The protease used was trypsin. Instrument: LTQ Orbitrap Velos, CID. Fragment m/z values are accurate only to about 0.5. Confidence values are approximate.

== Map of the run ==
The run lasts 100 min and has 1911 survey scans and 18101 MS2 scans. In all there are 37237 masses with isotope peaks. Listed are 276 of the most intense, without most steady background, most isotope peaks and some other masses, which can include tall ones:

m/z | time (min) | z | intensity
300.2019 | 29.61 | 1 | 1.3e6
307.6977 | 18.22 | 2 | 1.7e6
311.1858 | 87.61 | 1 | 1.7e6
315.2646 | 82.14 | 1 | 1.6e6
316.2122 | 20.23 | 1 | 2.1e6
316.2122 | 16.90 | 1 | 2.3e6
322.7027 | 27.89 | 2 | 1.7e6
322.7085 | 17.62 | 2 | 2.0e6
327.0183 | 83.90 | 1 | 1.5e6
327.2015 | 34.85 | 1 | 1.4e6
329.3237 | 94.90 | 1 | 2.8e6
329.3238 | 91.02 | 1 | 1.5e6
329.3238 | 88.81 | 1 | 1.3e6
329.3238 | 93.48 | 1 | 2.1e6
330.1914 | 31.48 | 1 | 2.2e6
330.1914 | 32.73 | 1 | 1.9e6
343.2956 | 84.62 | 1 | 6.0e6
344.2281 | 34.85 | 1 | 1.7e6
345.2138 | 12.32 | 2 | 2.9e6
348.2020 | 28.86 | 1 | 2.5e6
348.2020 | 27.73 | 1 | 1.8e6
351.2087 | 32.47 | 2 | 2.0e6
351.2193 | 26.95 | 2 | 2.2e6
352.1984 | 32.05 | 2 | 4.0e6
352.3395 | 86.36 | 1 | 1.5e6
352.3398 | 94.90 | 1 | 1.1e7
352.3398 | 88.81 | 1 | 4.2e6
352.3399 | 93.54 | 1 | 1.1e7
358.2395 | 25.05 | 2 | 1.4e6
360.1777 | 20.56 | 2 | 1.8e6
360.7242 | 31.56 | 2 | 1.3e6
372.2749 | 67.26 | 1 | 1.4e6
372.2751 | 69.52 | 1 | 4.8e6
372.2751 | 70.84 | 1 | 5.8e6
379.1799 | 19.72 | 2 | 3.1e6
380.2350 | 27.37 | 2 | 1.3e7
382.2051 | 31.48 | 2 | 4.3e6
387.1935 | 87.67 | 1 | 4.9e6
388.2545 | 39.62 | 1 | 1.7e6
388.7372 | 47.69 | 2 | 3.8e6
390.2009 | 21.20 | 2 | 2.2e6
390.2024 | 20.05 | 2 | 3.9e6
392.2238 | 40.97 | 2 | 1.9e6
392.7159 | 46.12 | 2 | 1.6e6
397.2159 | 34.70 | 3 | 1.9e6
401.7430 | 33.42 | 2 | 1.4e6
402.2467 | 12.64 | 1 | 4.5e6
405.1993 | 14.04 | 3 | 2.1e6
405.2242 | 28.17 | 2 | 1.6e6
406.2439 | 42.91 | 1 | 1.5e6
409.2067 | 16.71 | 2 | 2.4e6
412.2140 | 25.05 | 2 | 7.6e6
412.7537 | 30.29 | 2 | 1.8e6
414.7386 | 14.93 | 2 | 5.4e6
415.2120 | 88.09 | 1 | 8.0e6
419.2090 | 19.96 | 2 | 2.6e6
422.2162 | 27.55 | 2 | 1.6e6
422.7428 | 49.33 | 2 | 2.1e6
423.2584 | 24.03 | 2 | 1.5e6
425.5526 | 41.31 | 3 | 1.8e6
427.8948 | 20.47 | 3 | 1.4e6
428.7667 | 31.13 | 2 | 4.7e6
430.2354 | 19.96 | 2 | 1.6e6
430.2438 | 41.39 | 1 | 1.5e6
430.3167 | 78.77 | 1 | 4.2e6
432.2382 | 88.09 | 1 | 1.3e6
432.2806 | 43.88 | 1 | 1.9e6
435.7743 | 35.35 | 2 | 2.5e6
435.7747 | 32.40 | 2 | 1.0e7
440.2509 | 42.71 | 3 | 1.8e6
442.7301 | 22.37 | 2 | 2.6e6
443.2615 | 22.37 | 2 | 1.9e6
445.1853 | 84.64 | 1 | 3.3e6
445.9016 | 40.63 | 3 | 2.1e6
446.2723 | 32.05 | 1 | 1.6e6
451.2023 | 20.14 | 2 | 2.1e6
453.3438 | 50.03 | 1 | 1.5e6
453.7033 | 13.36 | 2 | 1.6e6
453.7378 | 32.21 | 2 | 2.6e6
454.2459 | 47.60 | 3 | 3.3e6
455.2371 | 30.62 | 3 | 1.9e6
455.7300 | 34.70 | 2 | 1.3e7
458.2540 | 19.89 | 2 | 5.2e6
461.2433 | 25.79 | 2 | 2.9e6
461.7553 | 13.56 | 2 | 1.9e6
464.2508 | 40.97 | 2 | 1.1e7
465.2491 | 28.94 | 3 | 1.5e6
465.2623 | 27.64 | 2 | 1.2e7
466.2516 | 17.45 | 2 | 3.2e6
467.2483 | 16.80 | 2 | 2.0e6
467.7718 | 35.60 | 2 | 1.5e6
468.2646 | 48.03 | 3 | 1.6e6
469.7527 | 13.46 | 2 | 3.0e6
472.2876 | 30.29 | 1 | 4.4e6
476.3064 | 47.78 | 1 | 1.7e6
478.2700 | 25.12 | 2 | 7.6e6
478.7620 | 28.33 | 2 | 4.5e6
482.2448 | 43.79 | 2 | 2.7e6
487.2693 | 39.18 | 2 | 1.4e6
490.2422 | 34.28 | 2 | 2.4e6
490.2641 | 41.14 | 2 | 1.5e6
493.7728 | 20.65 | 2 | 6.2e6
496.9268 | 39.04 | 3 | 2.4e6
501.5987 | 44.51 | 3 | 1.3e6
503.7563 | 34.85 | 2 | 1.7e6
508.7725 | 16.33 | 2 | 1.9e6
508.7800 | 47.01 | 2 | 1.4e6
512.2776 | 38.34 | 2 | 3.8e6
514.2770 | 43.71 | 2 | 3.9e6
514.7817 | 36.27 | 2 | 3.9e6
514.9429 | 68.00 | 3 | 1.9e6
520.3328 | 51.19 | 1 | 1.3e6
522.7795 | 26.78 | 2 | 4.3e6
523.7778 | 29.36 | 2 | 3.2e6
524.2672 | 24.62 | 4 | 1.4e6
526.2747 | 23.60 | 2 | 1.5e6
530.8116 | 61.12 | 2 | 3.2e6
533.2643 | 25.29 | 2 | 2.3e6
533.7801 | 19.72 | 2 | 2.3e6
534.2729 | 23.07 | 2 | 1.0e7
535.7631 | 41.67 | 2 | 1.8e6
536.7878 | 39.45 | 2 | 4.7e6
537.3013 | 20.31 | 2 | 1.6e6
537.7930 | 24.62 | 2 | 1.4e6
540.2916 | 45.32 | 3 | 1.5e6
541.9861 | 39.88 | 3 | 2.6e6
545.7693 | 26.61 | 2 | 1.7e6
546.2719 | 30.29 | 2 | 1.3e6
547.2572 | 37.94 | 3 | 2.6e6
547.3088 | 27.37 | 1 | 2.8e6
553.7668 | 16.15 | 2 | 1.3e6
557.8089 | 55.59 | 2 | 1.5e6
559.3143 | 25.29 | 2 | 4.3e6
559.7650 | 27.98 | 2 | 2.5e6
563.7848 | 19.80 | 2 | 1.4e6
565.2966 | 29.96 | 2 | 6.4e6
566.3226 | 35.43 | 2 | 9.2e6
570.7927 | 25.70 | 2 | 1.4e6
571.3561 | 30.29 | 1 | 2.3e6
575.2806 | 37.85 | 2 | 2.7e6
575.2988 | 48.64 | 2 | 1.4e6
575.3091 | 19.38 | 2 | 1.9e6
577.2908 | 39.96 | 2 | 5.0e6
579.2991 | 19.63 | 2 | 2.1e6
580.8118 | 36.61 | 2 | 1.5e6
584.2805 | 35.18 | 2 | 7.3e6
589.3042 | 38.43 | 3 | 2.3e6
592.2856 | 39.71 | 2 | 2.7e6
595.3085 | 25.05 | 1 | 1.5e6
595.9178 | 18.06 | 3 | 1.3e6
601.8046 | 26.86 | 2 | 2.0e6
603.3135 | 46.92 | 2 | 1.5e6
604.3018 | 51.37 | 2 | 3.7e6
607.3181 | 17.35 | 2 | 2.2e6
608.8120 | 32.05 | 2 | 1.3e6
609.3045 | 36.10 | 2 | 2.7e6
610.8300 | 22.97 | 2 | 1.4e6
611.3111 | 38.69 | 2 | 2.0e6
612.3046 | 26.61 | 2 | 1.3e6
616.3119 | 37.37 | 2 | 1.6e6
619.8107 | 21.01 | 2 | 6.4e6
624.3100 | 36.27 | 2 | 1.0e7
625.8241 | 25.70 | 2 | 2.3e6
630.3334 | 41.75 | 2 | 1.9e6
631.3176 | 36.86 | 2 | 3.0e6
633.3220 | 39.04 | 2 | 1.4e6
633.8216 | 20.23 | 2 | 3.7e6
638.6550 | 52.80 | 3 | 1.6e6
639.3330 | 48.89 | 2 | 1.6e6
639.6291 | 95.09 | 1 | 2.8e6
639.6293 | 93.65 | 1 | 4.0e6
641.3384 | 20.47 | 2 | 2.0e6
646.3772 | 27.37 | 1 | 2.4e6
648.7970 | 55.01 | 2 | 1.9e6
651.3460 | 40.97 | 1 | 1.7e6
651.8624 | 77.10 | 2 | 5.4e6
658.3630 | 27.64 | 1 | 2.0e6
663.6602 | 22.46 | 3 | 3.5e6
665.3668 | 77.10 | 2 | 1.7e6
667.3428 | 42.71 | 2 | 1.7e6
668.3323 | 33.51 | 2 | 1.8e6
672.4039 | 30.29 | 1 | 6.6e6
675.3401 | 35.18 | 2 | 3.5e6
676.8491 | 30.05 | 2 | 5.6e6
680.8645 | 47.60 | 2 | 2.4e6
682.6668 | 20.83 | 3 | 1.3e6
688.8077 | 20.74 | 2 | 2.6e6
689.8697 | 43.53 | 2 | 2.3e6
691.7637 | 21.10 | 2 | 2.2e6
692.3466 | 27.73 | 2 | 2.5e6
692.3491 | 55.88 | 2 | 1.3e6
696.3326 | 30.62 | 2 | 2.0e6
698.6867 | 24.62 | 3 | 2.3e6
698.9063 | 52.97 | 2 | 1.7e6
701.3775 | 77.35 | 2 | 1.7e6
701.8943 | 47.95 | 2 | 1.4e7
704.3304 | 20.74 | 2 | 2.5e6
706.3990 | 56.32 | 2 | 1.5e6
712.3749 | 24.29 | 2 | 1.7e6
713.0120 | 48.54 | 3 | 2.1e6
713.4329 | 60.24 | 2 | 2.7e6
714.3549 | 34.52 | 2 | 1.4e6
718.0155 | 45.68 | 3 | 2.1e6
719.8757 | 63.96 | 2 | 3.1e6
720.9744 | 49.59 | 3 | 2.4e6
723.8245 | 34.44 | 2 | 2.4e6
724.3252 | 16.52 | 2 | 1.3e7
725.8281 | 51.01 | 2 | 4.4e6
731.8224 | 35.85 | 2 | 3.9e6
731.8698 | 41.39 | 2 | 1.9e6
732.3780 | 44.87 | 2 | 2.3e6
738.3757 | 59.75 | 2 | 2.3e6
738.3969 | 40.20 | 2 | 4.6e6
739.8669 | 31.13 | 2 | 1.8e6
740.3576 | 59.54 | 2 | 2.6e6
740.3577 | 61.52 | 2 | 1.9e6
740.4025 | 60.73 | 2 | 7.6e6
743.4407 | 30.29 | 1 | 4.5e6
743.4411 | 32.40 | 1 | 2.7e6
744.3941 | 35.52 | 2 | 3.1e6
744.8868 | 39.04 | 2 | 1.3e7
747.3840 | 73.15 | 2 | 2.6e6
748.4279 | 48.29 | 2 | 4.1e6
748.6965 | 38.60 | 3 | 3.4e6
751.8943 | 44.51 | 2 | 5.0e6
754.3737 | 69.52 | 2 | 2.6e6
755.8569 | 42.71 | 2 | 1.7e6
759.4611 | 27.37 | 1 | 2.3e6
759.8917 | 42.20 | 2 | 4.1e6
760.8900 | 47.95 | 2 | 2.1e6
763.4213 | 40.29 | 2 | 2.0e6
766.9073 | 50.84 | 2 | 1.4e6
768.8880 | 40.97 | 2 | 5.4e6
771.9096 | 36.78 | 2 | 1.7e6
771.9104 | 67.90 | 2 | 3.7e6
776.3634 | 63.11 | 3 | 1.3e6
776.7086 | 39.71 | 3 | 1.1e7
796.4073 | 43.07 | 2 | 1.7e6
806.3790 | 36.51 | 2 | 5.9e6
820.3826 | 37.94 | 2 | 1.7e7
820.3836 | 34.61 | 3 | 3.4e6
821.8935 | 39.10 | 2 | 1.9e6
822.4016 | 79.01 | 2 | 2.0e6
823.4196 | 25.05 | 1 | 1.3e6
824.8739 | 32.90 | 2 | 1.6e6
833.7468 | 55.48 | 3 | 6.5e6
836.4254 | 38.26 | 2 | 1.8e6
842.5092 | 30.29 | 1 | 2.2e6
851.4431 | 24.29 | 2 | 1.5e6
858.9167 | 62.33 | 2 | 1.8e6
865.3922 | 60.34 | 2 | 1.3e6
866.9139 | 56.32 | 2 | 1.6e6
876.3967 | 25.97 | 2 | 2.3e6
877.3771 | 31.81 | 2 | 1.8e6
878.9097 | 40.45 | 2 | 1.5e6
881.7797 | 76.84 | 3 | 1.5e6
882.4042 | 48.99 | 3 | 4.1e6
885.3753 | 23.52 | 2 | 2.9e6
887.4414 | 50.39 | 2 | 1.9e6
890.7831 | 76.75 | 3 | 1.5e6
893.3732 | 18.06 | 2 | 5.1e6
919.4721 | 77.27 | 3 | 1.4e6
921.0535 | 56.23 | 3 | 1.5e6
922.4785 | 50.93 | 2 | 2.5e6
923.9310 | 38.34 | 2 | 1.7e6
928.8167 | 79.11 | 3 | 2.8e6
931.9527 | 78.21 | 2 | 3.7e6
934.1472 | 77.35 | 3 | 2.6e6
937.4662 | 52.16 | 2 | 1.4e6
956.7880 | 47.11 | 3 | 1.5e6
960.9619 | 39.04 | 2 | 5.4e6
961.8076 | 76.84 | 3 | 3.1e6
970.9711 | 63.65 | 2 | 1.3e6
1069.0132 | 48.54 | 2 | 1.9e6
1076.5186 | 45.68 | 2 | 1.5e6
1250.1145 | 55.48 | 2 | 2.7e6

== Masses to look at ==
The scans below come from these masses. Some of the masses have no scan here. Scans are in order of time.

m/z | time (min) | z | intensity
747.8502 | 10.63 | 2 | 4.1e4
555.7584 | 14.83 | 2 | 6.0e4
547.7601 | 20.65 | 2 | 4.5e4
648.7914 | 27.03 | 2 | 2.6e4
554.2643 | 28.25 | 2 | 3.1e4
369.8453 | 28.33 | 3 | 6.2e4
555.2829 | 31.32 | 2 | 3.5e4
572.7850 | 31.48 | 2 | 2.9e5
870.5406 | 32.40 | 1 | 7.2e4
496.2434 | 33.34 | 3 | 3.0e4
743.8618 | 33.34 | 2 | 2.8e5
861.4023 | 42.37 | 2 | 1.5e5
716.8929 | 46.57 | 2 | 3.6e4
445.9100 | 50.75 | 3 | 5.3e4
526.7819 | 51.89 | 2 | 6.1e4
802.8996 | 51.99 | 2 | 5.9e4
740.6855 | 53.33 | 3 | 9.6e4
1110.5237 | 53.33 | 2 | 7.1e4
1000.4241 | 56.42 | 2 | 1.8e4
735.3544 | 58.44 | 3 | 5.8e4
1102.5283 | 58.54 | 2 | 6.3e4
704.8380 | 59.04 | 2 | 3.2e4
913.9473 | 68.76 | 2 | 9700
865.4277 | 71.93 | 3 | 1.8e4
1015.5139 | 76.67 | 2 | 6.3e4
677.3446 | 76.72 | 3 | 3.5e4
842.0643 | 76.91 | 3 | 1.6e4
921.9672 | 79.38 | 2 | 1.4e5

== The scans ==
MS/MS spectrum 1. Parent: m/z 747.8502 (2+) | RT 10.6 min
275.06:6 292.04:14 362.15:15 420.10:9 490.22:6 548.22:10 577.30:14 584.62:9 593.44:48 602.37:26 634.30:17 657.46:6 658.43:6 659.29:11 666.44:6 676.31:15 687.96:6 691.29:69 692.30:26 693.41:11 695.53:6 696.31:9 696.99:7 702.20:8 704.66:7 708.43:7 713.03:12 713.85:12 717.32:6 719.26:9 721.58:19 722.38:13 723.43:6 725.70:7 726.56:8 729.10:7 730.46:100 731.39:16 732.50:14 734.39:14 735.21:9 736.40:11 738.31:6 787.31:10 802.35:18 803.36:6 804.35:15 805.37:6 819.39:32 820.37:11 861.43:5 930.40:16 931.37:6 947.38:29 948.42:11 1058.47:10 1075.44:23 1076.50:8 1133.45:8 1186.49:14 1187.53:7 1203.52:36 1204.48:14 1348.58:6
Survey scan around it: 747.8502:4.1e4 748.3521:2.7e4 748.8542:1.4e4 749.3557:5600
Best match: YQQQQQGGSQSQK - very strong, 99%
Assigned peaks:
292.04	b2
362.15	y3
420.10	b3
490.22	y4
548.22	b4
577.30	y5
593.44	y11-H2O++
602.37	y11++
634.30	y6
657.46	y12-H2O++
659.29	b5-NH3
666.44	y12++
676.31	b5
691.29	y7
692.30	y7 isotope
787.31	b6-NH3
802.35	y8-NH3
803.36	y8-NH3 isotope
804.35	b6
805.37	b6 isotope
819.39	y8
820.37	y8 isotope
861.43	b7
930.40	y9-NH3
931.37	y9-NH3 isotope
947.38	y9
948.42	y9 isotope
1058.47	y10-NH3
1075.44	y10
1076.50	y10 isotope
1133.45	b10
1186.49	y11-NH3
1187.53	y11-NH3 isotope
1203.52	y11
1204.48	y11 isotope
1348.58	b12

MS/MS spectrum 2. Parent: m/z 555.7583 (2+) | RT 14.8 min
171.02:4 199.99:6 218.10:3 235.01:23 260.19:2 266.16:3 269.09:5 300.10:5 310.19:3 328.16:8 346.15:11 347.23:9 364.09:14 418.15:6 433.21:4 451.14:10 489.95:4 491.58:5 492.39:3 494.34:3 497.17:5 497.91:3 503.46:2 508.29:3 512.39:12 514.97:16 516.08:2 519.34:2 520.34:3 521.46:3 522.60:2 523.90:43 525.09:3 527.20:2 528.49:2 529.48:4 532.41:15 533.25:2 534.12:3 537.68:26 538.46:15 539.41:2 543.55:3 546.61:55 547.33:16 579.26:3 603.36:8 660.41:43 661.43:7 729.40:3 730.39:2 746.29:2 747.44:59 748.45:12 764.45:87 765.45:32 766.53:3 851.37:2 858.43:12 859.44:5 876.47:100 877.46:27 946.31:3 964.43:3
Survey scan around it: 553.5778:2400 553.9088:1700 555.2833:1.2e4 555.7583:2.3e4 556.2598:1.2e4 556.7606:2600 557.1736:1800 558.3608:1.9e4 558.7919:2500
Best match: SM[Oxidation]ESGANASLK - very strong, 99%
Assigned peaks:
235.01	b2
260.19	y2
346.15	b3-H2O
347.23	y3
364.09	b3
418.15	y4
433.21	b4-H2O
451.14	b4
508.29	b5
512.39	y10++
532.41	y5
533.25	y5 isotope
546.61	precursor-H2O++
579.26	b6
603.36	y6
660.41	y7
661.43	y7 isotope
729.40	y8-H2O
746.29	b8-H2O
747.44	y8
748.45	y8 isotope
764.45	b8
765.45	b8 isotope
851.37	b9
858.43	y9-H2O
876.47	y9
877.46	y9 isotope
946.31	b10-H2O
964.43	b10

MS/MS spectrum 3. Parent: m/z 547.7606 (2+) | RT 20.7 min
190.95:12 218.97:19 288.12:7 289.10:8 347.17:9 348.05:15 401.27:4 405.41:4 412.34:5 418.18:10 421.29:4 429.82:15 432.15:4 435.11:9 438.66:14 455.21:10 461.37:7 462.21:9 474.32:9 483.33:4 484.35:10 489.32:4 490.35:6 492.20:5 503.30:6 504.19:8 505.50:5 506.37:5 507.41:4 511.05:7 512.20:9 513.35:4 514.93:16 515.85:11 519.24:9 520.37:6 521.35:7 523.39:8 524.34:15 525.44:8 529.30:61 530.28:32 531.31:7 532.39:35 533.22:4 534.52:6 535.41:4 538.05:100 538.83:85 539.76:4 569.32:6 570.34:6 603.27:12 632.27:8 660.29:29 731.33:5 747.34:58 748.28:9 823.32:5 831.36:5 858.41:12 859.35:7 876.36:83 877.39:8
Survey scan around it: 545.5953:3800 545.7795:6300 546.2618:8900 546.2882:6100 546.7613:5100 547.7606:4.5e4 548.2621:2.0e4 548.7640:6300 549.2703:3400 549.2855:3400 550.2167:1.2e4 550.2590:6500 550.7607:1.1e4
Against scan 2, this peptide measures about 16.00 Da lighter. Recurring here: scan 2's y3, y4, y5, y6, y7, y8 and y9. Shifted by that mass, divided by the ion's charge: that scan's b2 to 218.97, b3 to 348.05, b4 to 435.11, b5 to 492.20, y10++ to 504.19.
Best match: SMESGANASLK - very strong, 99%
Assigned peaks:
190.95	a2
218.97	b2
347.17	y3
348.05	b3
401.27	y4-NH3
418.18	y4
429.82	y9-H2O++
435.11	b4
438.66	y9++
492.20	b5
504.19	y10++
532.39	y5
533.22	y5 isotope
603.27	y6
660.29	y7
747.34	y8
876.36	y9
877.39	y9 isotope

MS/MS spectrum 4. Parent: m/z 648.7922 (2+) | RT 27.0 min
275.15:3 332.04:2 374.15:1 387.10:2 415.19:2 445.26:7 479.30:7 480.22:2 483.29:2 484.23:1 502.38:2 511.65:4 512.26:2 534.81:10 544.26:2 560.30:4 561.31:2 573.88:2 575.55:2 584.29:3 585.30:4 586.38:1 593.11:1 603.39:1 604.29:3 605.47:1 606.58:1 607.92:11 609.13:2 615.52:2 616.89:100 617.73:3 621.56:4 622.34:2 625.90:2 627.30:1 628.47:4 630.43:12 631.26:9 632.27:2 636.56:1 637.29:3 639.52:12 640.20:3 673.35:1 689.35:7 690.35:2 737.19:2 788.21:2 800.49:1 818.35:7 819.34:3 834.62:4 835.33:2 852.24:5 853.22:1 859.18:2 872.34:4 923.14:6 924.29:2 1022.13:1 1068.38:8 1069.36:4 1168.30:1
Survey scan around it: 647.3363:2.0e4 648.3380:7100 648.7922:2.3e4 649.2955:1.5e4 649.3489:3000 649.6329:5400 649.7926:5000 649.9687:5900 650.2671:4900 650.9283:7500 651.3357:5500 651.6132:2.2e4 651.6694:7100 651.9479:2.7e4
Best match: [Gln->pyro-Glu]-QYGM[Oxidation]EEDAVKK - very strong, 99%
Assigned peaks:
445.26	y4
483.29	y8++
560.30	y5
561.31	y5 isotope
584.29	y10-H2O++
639.52	precursor-H2O++
689.35	y6
690.35	y6 isotope
818.35	y7
819.34	y7 isotope
852.24	b7
853.22	b7 isotope
923.14	b8
924.29	b8 isotope

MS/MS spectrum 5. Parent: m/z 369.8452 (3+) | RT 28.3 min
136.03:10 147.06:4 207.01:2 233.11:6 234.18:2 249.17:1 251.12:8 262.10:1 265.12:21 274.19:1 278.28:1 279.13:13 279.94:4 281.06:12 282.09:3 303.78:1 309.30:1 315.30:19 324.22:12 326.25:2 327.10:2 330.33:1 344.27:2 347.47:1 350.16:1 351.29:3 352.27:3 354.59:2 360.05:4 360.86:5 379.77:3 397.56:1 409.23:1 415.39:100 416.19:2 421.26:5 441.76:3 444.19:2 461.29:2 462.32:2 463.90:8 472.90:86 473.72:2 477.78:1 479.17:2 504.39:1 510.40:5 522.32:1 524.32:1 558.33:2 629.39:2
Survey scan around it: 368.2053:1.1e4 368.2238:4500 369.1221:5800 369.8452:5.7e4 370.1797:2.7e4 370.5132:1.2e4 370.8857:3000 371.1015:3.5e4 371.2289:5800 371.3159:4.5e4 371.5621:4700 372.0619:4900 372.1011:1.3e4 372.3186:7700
Best match: YDAEAHFVR - very strong, 99%
Assigned peaks:
136.03	Imm-Y
251.12	a2
279.13	b2
315.30	y5++
344.27	b6++
379.77	y6++
415.39	y7++
421.26	y3
472.90	y8++

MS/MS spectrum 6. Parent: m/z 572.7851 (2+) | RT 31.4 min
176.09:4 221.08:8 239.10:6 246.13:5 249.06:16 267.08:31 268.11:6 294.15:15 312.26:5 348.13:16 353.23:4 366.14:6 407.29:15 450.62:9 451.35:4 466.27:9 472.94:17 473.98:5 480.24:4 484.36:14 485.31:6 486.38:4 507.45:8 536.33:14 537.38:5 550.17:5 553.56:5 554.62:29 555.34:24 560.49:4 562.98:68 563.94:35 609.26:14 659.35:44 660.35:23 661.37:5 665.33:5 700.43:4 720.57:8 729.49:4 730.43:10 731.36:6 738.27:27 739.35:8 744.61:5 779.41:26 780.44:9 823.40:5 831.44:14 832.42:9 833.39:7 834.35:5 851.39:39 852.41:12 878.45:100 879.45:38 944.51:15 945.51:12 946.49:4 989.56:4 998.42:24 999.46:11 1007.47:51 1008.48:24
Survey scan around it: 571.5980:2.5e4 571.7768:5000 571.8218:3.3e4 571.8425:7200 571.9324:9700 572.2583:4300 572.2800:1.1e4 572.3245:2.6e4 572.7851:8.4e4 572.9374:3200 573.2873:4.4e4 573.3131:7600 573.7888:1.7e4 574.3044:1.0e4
Best match: HEVNEELFK - very strong, 99%
Assigned peaks:
239.10	a2
249.06	b2-H2O
267.08	b2
294.15	y2
348.13	b3-H2O
366.14	b3
407.29	y3
480.24	b4
536.33	y4
537.38	y4 isotope
609.26	b5
665.33	y5
738.27	b6
739.35	b6 isotope
779.41	y6
780.44	y6 isotope
823.40	a7
851.39	b7
852.41	b7 isotope
878.45	y7
879.45	y7 isotope
989.56	y8-H2O
998.42	b8
999.46	b8 isotope
1007.47	y8
1008.48	y8 isotope

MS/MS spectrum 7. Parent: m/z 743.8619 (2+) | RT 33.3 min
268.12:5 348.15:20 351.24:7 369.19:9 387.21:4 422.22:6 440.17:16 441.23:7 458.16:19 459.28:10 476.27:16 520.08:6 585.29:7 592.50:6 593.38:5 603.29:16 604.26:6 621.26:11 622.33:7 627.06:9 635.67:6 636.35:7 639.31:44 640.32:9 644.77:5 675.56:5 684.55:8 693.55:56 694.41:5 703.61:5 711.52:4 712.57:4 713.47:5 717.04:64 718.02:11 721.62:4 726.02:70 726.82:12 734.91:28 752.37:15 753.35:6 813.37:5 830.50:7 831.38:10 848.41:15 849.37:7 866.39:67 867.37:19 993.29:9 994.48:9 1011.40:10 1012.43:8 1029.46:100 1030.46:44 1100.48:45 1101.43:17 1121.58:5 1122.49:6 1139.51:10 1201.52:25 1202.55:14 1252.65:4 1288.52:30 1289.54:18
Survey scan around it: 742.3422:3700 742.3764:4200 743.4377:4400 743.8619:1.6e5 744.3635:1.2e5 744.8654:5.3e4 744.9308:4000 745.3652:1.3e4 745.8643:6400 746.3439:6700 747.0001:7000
Best match: TPSTAYNLYQSNK - very strong, 99%
Assigned peaks:
268.12	b3-H2O
348.15	y3
369.19	b4-H2O
387.21	b4
440.17	b5-H2O
441.23	b5-H2O isotope
458.16	b5
476.27	y4
603.29	b6-H2O
621.26	b6
639.31	y5
640.32	y5 isotope
644.77	y11++
693.55	y12++
734.91	precursor-H2O++
752.37	y6
753.35	y6 isotope
830.50	b8-H2O
831.38	b8-NH3
848.41	b8
866.39	y7
867.37	y7 isotope
1011.40	b9
1029.46	y8
1030.46	y8 isotope
1100.48	y9
1101.43	y9 isotope
1121.58	b10-H2O
1122.49	b10-NH3
1139.51	b10
1201.52	y10
1202.55	y10 isotope
1288.52	y11
1289.54	y11 isotope

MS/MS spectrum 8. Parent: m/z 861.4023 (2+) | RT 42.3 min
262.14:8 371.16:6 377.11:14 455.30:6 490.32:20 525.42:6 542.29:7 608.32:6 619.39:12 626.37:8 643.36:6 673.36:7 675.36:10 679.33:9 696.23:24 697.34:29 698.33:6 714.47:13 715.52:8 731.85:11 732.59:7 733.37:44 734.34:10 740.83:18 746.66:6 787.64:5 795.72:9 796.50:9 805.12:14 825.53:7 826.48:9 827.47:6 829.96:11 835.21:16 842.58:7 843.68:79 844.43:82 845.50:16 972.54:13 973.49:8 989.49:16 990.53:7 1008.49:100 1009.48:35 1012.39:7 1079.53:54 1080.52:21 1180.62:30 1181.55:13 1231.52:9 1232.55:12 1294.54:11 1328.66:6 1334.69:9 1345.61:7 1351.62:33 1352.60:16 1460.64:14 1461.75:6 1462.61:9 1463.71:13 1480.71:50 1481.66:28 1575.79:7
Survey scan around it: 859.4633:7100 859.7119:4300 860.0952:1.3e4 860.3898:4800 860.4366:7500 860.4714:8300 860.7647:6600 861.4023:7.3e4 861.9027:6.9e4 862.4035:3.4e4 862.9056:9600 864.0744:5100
Best match: LQEGNTAFQNELDDK - very strong, 99%
Assigned peaks:
262.14	y2
371.16	b3
377.11	y3
490.32	y4
525.42	b5-NH3
542.29	b5
619.39	y5
626.37	b6-NH3
643.36	b6
697.34	b7-NH3
698.33	b7-NH3 isotope
714.47	b7
715.52	b7 isotope
731.85	y13-H2O++
733.37	y6
734.34	y6 isotope
740.83	y13++
805.12	y14++
844.43	b8-NH3 or y7-NH3
972.54	b9-NH3
973.49	b9-NH3 isotope
989.49	b9
1008.49	y8
1009.48	y8 isotope
1079.53	y9
1080.52	y9 isotope
1180.62	y10
1181.55	y10 isotope
1232.55	b11
1294.54	y11
1328.66	b12-NH3
1334.69	y12-NH3
1345.61	b12
1351.62	y12
1352.60	y12 isotope
1460.64	b13
1461.75	b13 isotope
1462.61	y13-H2O
1463.71	y13-NH3
1480.71	y13
1481.66	y13 isotope
1575.79	b14

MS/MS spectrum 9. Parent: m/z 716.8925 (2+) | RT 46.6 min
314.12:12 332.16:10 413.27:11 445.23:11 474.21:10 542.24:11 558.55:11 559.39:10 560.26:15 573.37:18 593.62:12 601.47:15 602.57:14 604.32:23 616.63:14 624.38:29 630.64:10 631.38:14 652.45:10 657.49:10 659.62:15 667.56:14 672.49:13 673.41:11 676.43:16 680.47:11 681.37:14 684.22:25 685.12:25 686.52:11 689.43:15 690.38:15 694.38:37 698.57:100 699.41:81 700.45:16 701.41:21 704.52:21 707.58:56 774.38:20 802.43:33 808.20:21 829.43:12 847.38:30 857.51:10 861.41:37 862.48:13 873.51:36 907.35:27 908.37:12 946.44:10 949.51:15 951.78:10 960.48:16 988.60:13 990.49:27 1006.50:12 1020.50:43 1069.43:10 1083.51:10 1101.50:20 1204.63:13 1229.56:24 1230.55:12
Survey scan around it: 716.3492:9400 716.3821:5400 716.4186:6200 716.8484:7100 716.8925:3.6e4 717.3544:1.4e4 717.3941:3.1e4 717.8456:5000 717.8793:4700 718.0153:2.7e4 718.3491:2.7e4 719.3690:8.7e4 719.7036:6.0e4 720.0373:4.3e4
Best match: LAEVFATQQLQGK - very strong, 99%
Assigned peaks:
314.12	b3
332.16	y3
413.27	b4
445.23	y4
542.24	b5-H2O
560.26	b5
573.37	y5
631.38	b6
701.41	y6
707.58	precursor-H2O++
802.43	y7
873.51	y8
988.60	b9
1020.50	y9
1083.51	b10-H2O
1101.50	b10
1229.56	b11
1230.55	b11 isotope

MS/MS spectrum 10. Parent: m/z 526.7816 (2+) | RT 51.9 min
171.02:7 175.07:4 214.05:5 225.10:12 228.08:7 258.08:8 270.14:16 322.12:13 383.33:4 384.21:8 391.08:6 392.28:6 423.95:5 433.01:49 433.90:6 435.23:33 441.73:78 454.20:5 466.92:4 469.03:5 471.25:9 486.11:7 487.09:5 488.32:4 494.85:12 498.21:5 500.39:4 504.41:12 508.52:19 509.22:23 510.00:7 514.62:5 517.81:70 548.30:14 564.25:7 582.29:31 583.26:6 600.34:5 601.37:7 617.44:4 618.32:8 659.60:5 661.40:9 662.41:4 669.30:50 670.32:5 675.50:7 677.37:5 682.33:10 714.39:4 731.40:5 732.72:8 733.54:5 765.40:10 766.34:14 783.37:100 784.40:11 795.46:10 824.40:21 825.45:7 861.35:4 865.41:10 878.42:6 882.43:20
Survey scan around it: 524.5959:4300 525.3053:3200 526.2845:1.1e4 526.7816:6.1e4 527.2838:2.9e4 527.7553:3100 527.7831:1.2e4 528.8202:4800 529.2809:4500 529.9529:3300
Best match: GLVNSFLM[Oxidation]R - very strong, 99%
Assigned peaks:
171.02	b2
175.07	y1
270.14	b3
322.12	y2
384.21	b4
435.23	y3
441.73	y7++
454.20	b5-NH3
471.25	b5
498.21	y8++
517.81	precursor-H2O++
564.25	y4-H2O
582.29	y4
583.26	y4 isotope
600.34	b6-H2O
601.37	b6-NH3
618.32	b6
669.30	y5
670.32	y5 isotope
714.39	b7-NH3
731.40	b7
765.40	y6-H2O
766.34	y6-NH3
783.37	y6
784.40	y6 isotope
861.35	b8-NH3
865.41	y7-NH3
878.42	b8
882.43	y7

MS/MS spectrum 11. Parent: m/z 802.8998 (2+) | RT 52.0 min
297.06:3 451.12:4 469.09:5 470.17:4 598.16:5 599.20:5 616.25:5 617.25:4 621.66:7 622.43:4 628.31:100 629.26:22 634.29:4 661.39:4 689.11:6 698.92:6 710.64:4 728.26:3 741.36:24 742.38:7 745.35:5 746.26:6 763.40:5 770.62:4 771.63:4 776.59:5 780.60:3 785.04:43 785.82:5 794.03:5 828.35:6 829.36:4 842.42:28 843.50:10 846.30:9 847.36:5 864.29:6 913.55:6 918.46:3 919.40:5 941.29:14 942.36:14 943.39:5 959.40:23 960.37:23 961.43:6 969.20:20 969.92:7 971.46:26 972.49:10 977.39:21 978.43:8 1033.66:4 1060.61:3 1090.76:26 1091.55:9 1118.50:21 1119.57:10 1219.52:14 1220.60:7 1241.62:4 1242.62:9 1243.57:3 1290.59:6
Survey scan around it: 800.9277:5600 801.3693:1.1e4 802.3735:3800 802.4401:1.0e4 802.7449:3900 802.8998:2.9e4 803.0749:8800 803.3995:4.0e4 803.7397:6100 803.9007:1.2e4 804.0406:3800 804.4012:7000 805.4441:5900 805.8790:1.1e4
Best match: ENAETFATLPEGVAR - strong, 90%
Assigned peaks:
297.06	b3-H2O
628.31	y6
629.26	y6 isotope
741.36	y7
742.38	y7 isotope
745.35	b7-H2O
746.26	b7-NH3
763.40	b7
794.03	precursor-H2O++
842.42	y8
843.50	y8 isotope
846.30	b8-H2O
864.29	b8
913.55	y9
959.40	b9-H2O
977.39	b9
978.43	b9 isotope
1060.61	y10
1242.62	b12-H2O
1290.59	y12

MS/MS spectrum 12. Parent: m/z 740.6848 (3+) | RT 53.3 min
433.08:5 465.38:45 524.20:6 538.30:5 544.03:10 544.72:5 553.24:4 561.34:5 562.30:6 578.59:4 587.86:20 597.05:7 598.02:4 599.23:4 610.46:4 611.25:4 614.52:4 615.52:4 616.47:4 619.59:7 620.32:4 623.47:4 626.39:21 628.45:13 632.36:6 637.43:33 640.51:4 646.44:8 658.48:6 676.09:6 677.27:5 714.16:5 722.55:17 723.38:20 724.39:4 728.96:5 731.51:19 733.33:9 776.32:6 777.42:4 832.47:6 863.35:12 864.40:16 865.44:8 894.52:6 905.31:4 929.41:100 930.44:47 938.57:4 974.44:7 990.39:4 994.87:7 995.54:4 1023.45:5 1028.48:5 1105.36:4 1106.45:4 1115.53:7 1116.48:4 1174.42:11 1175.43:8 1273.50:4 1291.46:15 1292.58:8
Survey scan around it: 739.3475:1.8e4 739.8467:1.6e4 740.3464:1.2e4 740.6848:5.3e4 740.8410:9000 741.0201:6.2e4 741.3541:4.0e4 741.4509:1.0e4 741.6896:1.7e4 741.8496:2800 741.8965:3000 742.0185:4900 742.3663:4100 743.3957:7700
Best match: GM[Oxidation]EVENTGASISVPVGDDTLGR - very strong, 99%
Assigned peaks:
433.08	b4
465.38	y9++
553.24	b11++
561.34	y5
562.30	b5
587.86	b12-H2O++
637.43	b13-H2O++
646.44	b13++
722.55	y15++
733.33	y7
832.47	y8
894.52	y18++
905.31	b9
929.41	y9
930.44	y9 isotope
938.57	b19++
974.44	b10-H2O
1023.45	b21++
1028.48	y10
1105.36	b11
1115.53	y11
1116.48	y11 isotope
1174.42	b12-H2O
1175.43	b12-H2O isotope
1291.46	b13
1292.58	b13 isotope

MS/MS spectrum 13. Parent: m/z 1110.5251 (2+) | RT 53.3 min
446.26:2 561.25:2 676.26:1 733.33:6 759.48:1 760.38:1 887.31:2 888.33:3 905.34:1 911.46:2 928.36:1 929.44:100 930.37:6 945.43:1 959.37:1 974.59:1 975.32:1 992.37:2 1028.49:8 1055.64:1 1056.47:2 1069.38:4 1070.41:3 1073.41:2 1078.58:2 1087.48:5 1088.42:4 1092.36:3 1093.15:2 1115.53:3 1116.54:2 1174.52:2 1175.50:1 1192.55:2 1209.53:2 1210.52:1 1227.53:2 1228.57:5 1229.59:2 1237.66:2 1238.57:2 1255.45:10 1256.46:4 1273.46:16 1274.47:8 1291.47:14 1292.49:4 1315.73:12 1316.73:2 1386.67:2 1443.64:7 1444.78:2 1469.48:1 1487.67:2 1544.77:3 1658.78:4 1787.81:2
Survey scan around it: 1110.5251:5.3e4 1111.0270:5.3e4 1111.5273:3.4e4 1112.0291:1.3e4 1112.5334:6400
The same neutral mass as scan 12, in a different charge state and at about the same time. Recurring here: scan 12's b9, b13, y5, y7, y9, y10 and y11.
Best match: GM[Oxidation]EVENTGASISVPVGDDTLGR - very strong, 99%
Assigned peaks:
446.26	y4
561.25	y5
733.33	y7
887.31	b9-H2O
888.33	b9-NH3
905.34	b9
911.46	y9-H2O
929.44	y9
930.37	y9 isotope
975.32	b10-NH3
992.37	b10
1028.49	y10
1087.48	b11-H2O
1115.53	y11
1116.54	y11 isotope
1174.52	b12-H2O
1192.55	b12
1228.57	y12
1229.59	y12 isotope
1273.46	b13-H2O
1274.47	b13-H2O isotope
1291.47	b13
1292.49	b13 isotope
1315.73	y13
1316.73	y13 isotope
1443.64	y15
1444.78	y15 isotope
1487.67	b15
1658.78	y17

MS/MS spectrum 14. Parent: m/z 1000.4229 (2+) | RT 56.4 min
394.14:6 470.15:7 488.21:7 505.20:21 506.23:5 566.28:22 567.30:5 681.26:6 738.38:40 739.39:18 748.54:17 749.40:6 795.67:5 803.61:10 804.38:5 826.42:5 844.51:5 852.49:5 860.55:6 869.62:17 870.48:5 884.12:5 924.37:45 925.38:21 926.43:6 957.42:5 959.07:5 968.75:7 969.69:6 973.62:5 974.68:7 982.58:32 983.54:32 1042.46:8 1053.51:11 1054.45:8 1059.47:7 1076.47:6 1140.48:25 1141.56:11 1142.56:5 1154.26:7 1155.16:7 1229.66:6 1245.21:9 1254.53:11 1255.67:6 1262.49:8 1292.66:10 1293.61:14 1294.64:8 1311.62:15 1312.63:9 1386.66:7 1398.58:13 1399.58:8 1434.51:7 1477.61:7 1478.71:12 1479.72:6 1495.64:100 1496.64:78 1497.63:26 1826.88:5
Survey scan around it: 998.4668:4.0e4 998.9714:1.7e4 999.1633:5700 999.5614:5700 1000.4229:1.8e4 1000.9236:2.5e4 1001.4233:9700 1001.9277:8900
Best match: FDNQPSGNSEWGDYIDR - very strong, 99%
Assigned peaks:
488.21	b4-NH3
505.20	b4
506.23	b4 isotope
566.28	y4
567.30	y4 isotope
681.26	y5
738.38	y6
739.39	y6 isotope
748.54	y13++
803.61	y14-H2O++
869.62	y15++
924.37	y7
925.38	y7 isotope
1053.51	y8
1054.45	y8 isotope
1059.47	b10-NH3
1076.47	b10
1140.48	y9
1141.56	y9 isotope
1254.53	y10
1255.67	y10 isotope
1262.49	b11
1293.61	y11-H2O
1294.64	y11-H2O isotope
1311.62	y11
1312.63	y11 isotope
1398.58	y12
1399.58	y12 isotope
1434.51	b13
1477.61	y13-H2O
1478.71	y13-NH3
1479.72	y13-NH3 isotope
1495.64	y13
1496.64	y13 isotope

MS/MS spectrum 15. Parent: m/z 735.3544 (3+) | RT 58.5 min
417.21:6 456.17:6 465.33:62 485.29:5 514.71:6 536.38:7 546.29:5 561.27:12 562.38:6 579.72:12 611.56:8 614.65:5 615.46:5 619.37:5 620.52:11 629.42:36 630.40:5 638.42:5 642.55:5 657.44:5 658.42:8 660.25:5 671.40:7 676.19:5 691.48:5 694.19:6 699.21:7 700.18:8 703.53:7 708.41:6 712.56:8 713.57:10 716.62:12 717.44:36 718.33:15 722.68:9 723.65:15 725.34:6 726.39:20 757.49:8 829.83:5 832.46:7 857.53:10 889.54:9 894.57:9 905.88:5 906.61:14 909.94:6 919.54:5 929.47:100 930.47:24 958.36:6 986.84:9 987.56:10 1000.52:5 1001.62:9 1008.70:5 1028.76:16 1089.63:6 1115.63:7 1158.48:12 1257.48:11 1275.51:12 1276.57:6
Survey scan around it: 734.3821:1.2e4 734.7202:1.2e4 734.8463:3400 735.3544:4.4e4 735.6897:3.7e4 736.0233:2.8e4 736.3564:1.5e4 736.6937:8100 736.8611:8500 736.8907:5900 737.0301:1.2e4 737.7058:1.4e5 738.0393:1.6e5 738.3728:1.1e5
Compared with scan 12, the neutral mass is about 15.99 Da lighter. Shared peaks include that scan's y5, y8, y9, y9++, y10, y11, y15++ and y18++. Moved by the same mass: that scan's b4 to 417.21, b5 to 546.29, b9 to 889.54, b11 to 1089.63, b13 to 1275.51.
Best match: GMEVENTGASISVPVGDDTLGR - very strong, 99%
Assigned peaks:
417.21	b4
465.33	y9++
546.29	b5
561.27	y5
579.72	b12-H2O++
629.42	b13-H2O++
638.42	b13++
658.42	y13++
660.25	b6
676.19	y6
713.57	y15-H2O++
722.68	y15++
829.83	y17++
832.46	y8
889.54	b9
894.57	y18++
929.47	y9
958.36	b10-H2O
986.84	b20++
1008.70	y20++
1028.76	y10
1089.63	b11
1115.63	y11
1158.48	b12-H2O
1275.51	b13
1276.57	b13 isotope

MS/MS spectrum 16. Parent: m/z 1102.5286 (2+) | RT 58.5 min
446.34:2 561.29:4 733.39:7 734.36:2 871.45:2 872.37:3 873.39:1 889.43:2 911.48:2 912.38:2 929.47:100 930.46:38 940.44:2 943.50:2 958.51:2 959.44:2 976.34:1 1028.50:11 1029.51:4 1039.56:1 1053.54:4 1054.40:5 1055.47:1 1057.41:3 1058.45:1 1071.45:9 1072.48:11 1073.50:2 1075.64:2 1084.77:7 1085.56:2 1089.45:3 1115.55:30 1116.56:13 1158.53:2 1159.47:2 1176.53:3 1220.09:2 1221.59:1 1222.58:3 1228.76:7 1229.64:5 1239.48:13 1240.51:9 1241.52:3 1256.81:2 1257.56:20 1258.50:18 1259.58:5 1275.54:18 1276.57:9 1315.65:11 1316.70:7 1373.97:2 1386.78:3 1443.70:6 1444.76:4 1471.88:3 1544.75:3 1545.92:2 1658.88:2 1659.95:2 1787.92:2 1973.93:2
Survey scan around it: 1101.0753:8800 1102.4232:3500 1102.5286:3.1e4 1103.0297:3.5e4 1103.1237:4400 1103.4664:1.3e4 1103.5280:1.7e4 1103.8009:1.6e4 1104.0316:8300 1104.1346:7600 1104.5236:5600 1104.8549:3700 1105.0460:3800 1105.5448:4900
Same neutral mass as scan 15, in a different charge state and at about the same time. The peaks in common include that scan's b11, b13, y5, y9, y10 and y11.
Best match: GMEVENTGASISVPVGDDTLGR - very strong, 99%
Assigned peaks:
446.34	y4
561.29	y5
871.45	b9-H2O
872.37	b9-NH3
873.39	b9-NH3 isotope
911.48	y9-H2O
912.38	y9-NH3
929.47	y9
930.46	y9 isotope
1028.50	y10
1029.51	y10 isotope
1071.45	b11-H2O
1072.48	b11-NH3
1073.50	b11-NH3 isotope
1089.45	b11
1115.55	y11
1116.56	y11 isotope
1158.53	b12-H2O
1159.47	b12-NH3
1176.53	b12
1228.76	y12
1229.64	y12 isotope
1257.56	b13-H2O
1275.54	b13
1276.57	b13 isotope
1315.65	y13
1316.70	y13 isotope
1386.78	y14
1471.88	b15
1544.75	y16
1545.92	y16 isotope

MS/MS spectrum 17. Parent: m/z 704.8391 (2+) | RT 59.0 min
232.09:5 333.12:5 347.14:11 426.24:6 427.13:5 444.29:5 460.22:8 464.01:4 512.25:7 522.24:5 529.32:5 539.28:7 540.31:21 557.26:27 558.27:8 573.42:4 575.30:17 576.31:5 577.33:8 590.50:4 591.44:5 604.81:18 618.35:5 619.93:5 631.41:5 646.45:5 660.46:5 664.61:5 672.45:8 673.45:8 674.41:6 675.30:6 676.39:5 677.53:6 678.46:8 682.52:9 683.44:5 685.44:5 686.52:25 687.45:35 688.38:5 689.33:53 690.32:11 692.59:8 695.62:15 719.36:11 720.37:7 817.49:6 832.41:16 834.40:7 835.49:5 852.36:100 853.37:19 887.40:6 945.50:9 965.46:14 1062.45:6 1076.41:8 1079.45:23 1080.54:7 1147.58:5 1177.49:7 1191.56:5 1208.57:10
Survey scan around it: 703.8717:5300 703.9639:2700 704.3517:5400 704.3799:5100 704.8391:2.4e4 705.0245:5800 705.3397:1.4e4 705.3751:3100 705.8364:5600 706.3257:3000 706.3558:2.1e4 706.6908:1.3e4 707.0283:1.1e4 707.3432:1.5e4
Best match: SLENLYNDLDGR - very strong, 99%
Assigned peaks:
232.09	y2
347.14	y3
426.24	b4-H2O
444.29	b4
460.22	y4
529.32	a5
539.28	b5-H2O
540.31	b5-NH3 or y9++
557.26	b5
575.30	y5
576.31	y5 isotope
604.81	y10++
689.33	y6
690.32	y6 isotope
695.62	precursor-H2O++
720.37	b6
852.36	y7
853.37	y7 isotope
965.46	y8
1079.45	y9
1080.54	y9 isotope
1177.49	b10
1191.56	y10-NH3
1208.57	y10

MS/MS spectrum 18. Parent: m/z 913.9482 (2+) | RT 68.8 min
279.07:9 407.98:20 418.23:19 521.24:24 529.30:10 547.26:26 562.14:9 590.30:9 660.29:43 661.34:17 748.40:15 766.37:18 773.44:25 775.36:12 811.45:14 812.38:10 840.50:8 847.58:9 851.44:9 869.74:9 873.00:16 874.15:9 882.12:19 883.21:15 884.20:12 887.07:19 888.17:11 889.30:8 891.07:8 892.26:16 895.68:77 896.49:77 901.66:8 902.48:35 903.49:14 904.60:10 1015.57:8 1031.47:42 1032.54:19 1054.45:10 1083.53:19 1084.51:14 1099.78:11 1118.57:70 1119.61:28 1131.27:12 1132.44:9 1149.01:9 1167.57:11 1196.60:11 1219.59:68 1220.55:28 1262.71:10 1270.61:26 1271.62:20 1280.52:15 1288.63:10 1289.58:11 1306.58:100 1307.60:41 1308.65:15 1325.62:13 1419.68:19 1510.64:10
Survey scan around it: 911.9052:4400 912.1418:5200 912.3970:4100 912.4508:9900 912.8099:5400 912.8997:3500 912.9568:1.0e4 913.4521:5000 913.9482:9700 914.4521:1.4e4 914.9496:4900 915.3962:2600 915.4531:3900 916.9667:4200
Best match: YDELSTSEEILETGIK - very strong, 99%
Assigned peaks:
279.07	b2
407.98	b3
418.23	y4
521.24	b4
547.26	y5
660.29	y6
661.34	y6 isotope
773.44	y7
902.48	y8
903.49	y8 isotope
1031.47	y9
1032.54	y9 isotope
1054.45	b9
1118.57	y10
1119.61	y10 isotope
1167.57	b10
1219.59	y11
1220.55	y11 isotope
1280.52	b11
1288.63	y12-H2O
1289.58	y12-NH3
1306.58	y12
1307.60	y12 isotope
1419.68	y13
1510.64	b13

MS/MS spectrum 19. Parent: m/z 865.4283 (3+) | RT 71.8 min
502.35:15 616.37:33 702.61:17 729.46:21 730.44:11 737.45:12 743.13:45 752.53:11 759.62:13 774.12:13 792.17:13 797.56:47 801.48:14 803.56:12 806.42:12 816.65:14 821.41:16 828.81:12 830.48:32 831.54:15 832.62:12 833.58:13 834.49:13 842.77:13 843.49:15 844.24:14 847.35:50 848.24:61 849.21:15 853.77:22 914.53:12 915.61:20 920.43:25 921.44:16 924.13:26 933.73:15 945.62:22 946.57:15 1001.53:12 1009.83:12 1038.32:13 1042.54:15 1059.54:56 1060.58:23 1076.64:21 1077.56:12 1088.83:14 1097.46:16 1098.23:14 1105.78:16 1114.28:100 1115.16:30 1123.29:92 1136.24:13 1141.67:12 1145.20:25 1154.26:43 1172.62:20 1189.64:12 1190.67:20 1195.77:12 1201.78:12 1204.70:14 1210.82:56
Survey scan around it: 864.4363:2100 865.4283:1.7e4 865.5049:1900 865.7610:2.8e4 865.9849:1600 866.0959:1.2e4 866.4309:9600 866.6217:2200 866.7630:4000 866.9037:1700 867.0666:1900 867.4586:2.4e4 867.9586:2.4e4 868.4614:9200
Best match: SVYPETANSNNSSALNDTLNTLLR - strong, 90%
Assigned peaks:
502.35	y4
616.37	y5
729.46	y6
730.44	y6 isotope
830.48	y7
831.54	y7 isotope
924.13	y17++
945.62	y8
946.57	y8 isotope
1042.54	y9-NH3
1059.54	y9
1060.58	y9 isotope
1097.46	b21++
1123.29	y21++
1145.20	b22-H2O++
1154.26	b22++
1172.62	y10
1204.70	y22++
1210.82	b23++

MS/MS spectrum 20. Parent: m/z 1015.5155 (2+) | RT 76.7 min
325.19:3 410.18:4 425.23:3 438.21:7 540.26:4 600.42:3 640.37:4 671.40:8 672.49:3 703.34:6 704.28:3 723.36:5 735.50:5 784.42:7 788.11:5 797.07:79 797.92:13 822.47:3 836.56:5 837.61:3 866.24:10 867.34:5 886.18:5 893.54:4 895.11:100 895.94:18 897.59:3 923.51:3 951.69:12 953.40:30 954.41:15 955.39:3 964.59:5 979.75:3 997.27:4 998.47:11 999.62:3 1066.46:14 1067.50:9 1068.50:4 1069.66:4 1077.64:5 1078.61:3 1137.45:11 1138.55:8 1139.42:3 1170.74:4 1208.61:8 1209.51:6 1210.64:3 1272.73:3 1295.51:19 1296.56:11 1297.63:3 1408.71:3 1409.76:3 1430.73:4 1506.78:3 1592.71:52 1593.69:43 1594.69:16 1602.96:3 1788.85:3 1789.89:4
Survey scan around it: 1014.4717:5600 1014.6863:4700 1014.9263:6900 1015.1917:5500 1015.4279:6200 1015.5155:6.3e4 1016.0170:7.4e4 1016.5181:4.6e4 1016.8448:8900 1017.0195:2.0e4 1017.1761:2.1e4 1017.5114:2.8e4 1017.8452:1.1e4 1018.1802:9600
Best match: AGIPVPSLSAAISYYDSYR - very strong, 99%
Assigned peaks:
410.18	a5
425.23	y3
438.21	b5
540.26	y4
703.34	y5
704.28	y5 isotope
735.50	b8
797.07	y14++
822.47	b9
866.24	y6
867.34	y6 isotope
893.54	b10
895.11	y16++
951.69	y17++
953.40	y7
954.41	y7 isotope
964.59	b11
1066.46	y8
1067.50	y8 isotope
1077.64	b12
1078.61	b12 isotope
1137.45	y9
1138.55	y9 isotope
1208.61	y10
1209.51	y10 isotope
1295.51	y11
1296.56	y11 isotope
1408.71	y12
1409.76	y12 isotope
1592.71	y14
1593.69	y14 isotope
1788.85	y16
1789.89	y16 isotope

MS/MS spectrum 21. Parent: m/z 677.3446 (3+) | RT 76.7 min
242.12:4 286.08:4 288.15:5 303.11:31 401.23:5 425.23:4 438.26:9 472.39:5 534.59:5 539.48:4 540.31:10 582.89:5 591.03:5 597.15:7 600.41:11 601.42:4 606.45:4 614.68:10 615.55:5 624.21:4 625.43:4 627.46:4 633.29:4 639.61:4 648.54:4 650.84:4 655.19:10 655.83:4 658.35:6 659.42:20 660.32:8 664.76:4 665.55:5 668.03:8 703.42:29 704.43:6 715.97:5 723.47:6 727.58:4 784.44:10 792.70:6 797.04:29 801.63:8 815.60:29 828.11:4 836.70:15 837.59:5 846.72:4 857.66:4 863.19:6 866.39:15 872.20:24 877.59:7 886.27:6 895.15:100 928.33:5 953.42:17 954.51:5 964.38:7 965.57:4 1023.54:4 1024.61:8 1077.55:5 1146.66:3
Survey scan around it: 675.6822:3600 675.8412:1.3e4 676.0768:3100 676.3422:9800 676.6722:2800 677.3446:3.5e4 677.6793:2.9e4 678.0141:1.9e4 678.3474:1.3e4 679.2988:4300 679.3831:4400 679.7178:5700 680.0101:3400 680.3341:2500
Same neutral mass as scan 20, at another charge and at about the same time. Shared peaks include that scan's b5, y3, y4, y5, y6, y7, y14++ and y16++.
Best match: AGIPVPSLSAAISYYDSYR - very strong, 99%
Assigned peaks:
242.12	b3
425.23	y3
438.26	b5
539.48	b12++
540.31	y4
582.89	b13++
648.54	y11++
703.42	y5
704.43	y5 isotope
797.04	y14++
866.39	y6
895.15	y16++
953.42	y7
954.51	y7 isotope
1146.66	b13-H2O

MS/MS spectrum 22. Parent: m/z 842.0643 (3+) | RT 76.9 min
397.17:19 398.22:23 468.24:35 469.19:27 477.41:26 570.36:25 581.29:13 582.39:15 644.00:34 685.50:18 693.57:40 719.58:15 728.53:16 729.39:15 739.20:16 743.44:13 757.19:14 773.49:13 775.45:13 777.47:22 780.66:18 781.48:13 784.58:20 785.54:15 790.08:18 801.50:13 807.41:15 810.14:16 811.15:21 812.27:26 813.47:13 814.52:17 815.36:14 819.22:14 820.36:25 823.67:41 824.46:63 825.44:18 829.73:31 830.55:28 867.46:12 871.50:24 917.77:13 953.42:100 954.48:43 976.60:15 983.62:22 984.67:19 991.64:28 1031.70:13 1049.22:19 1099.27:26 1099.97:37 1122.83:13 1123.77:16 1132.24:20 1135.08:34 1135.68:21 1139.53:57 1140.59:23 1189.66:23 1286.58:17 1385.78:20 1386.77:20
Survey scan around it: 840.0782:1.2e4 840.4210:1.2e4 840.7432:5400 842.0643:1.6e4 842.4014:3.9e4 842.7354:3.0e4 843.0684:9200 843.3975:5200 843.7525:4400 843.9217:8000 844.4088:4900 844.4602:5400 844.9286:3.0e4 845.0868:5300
Best match: GVVATDFTNAYVM[Oxidation]WPVM[Oxidation]FSAGTK - very strong, 99%
Assigned peaks:
477.41	y9++
570.36	b11++ or y10++
644.00	y11++
693.57	y12++ or b13++
757.19	y7
777.47	b14-H2O++
867.46	y15++
917.77	y16++
953.42	y9
954.48	y9 isotope
976.60	b10
991.64	y17++
1031.70	b18++
1049.22	y18++
1099.97	y19++
1135.08	y20++
1139.53	y10 or b11
1189.66	b22++
1286.58	y11
1385.78	y12 or b13

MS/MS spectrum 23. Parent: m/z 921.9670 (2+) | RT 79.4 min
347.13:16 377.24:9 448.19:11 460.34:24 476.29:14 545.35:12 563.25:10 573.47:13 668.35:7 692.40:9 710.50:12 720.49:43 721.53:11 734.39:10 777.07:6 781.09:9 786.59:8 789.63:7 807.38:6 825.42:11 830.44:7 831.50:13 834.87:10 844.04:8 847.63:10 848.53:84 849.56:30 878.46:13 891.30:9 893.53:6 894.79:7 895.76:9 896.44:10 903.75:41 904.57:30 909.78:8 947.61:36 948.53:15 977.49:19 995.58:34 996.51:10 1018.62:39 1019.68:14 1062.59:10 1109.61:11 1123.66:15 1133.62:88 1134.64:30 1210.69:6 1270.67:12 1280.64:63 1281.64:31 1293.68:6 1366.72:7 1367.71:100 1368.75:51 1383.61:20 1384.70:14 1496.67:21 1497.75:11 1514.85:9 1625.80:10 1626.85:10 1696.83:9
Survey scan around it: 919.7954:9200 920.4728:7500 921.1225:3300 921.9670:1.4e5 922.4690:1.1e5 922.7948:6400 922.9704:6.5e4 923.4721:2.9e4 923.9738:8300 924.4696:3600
Best match: GVDGFSFDAVQFLLEAK - very strong, 99%
Assigned peaks:
347.13	y3
448.19	a5
460.34	y4
476.29	b5
545.35	b6-H2O
563.25	b6
573.47	y5
692.40	b7-H2O
710.50	b7
720.49	y6
721.53	y6 isotope
786.59	y14++
807.38	b8-H2O
825.42	b8
830.44	y7-H2O
831.50	y7-NH3
844.04	y15++
848.53	y7
849.56	y7 isotope
878.46	b9-H2O
893.53	y16++
896.44	b9
947.61	y8
948.53	y8 isotope
977.49	b10-H2O
995.58	b10
996.51	b10 isotope
1018.62	y9
1019.68	y9 isotope
1123.66	b11
1133.62	y10
1134.64	y10 isotope
1270.67	b12
1280.64	y11
1281.64	y11 isotope
1366.72	b13-NH3
1367.71	y12
1368.75	y12 isotope
1383.61	b13
1384.70	b13 isotope
1514.85	y13
1625.80	b15
1626.85	b15 isotope
1696.83	b16

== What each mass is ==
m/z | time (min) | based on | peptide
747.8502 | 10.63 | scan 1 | YQQQQQGGSQSQK
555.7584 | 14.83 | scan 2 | SM[Oxidation]ESGANASLK
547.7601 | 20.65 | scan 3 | SMESGANASLK
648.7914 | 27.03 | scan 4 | [Gln->pyro-Glu]-QYGM[Oxidation]EEDAVKK
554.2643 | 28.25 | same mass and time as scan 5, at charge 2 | YDAEAHFVR
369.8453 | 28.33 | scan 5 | YDAEAHFVR
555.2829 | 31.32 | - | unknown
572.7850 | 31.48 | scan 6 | HEVNEELFK
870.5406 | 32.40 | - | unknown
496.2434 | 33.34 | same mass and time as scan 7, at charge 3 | TPSTAYNLYQSNK
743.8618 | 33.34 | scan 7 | TPSTAYNLYQSNK
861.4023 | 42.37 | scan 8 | LQEGNTAFQNELDDK
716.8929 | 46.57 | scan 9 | LAEVFATQQLQGK
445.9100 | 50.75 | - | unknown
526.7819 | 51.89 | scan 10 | GLVNSFLM[Oxidation]R
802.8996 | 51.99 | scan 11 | ENAETFATLPEGVAR
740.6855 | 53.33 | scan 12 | GM[Oxidation]EVENTGASISVPVGDDTLGR
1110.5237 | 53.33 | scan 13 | GM[Oxidation]EVENTGASISVPVGDDTLGR
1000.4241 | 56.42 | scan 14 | FDNQPSGNSEWGDYIDR
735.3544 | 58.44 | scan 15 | GMEVENTGASISVPVGDDTLGR
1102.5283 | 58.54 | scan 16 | GMEVENTGASISVPVGDDTLGR
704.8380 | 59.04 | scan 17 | SLENLYNDLDGR
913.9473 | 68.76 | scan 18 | YDELSTSEEILETGIK
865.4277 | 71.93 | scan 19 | SVYPETANSNNSSALNDTLNTLLR
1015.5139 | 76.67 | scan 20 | AGIPVPSLSAAISYYDSYR
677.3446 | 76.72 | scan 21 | AGIPVPSLSAAISYYDSYR
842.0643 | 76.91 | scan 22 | GVVATDFTNAYVM[Oxidation]WPVM[Oxidation]FSAGTK
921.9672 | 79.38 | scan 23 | GVDGFSFDAVQFLLEAK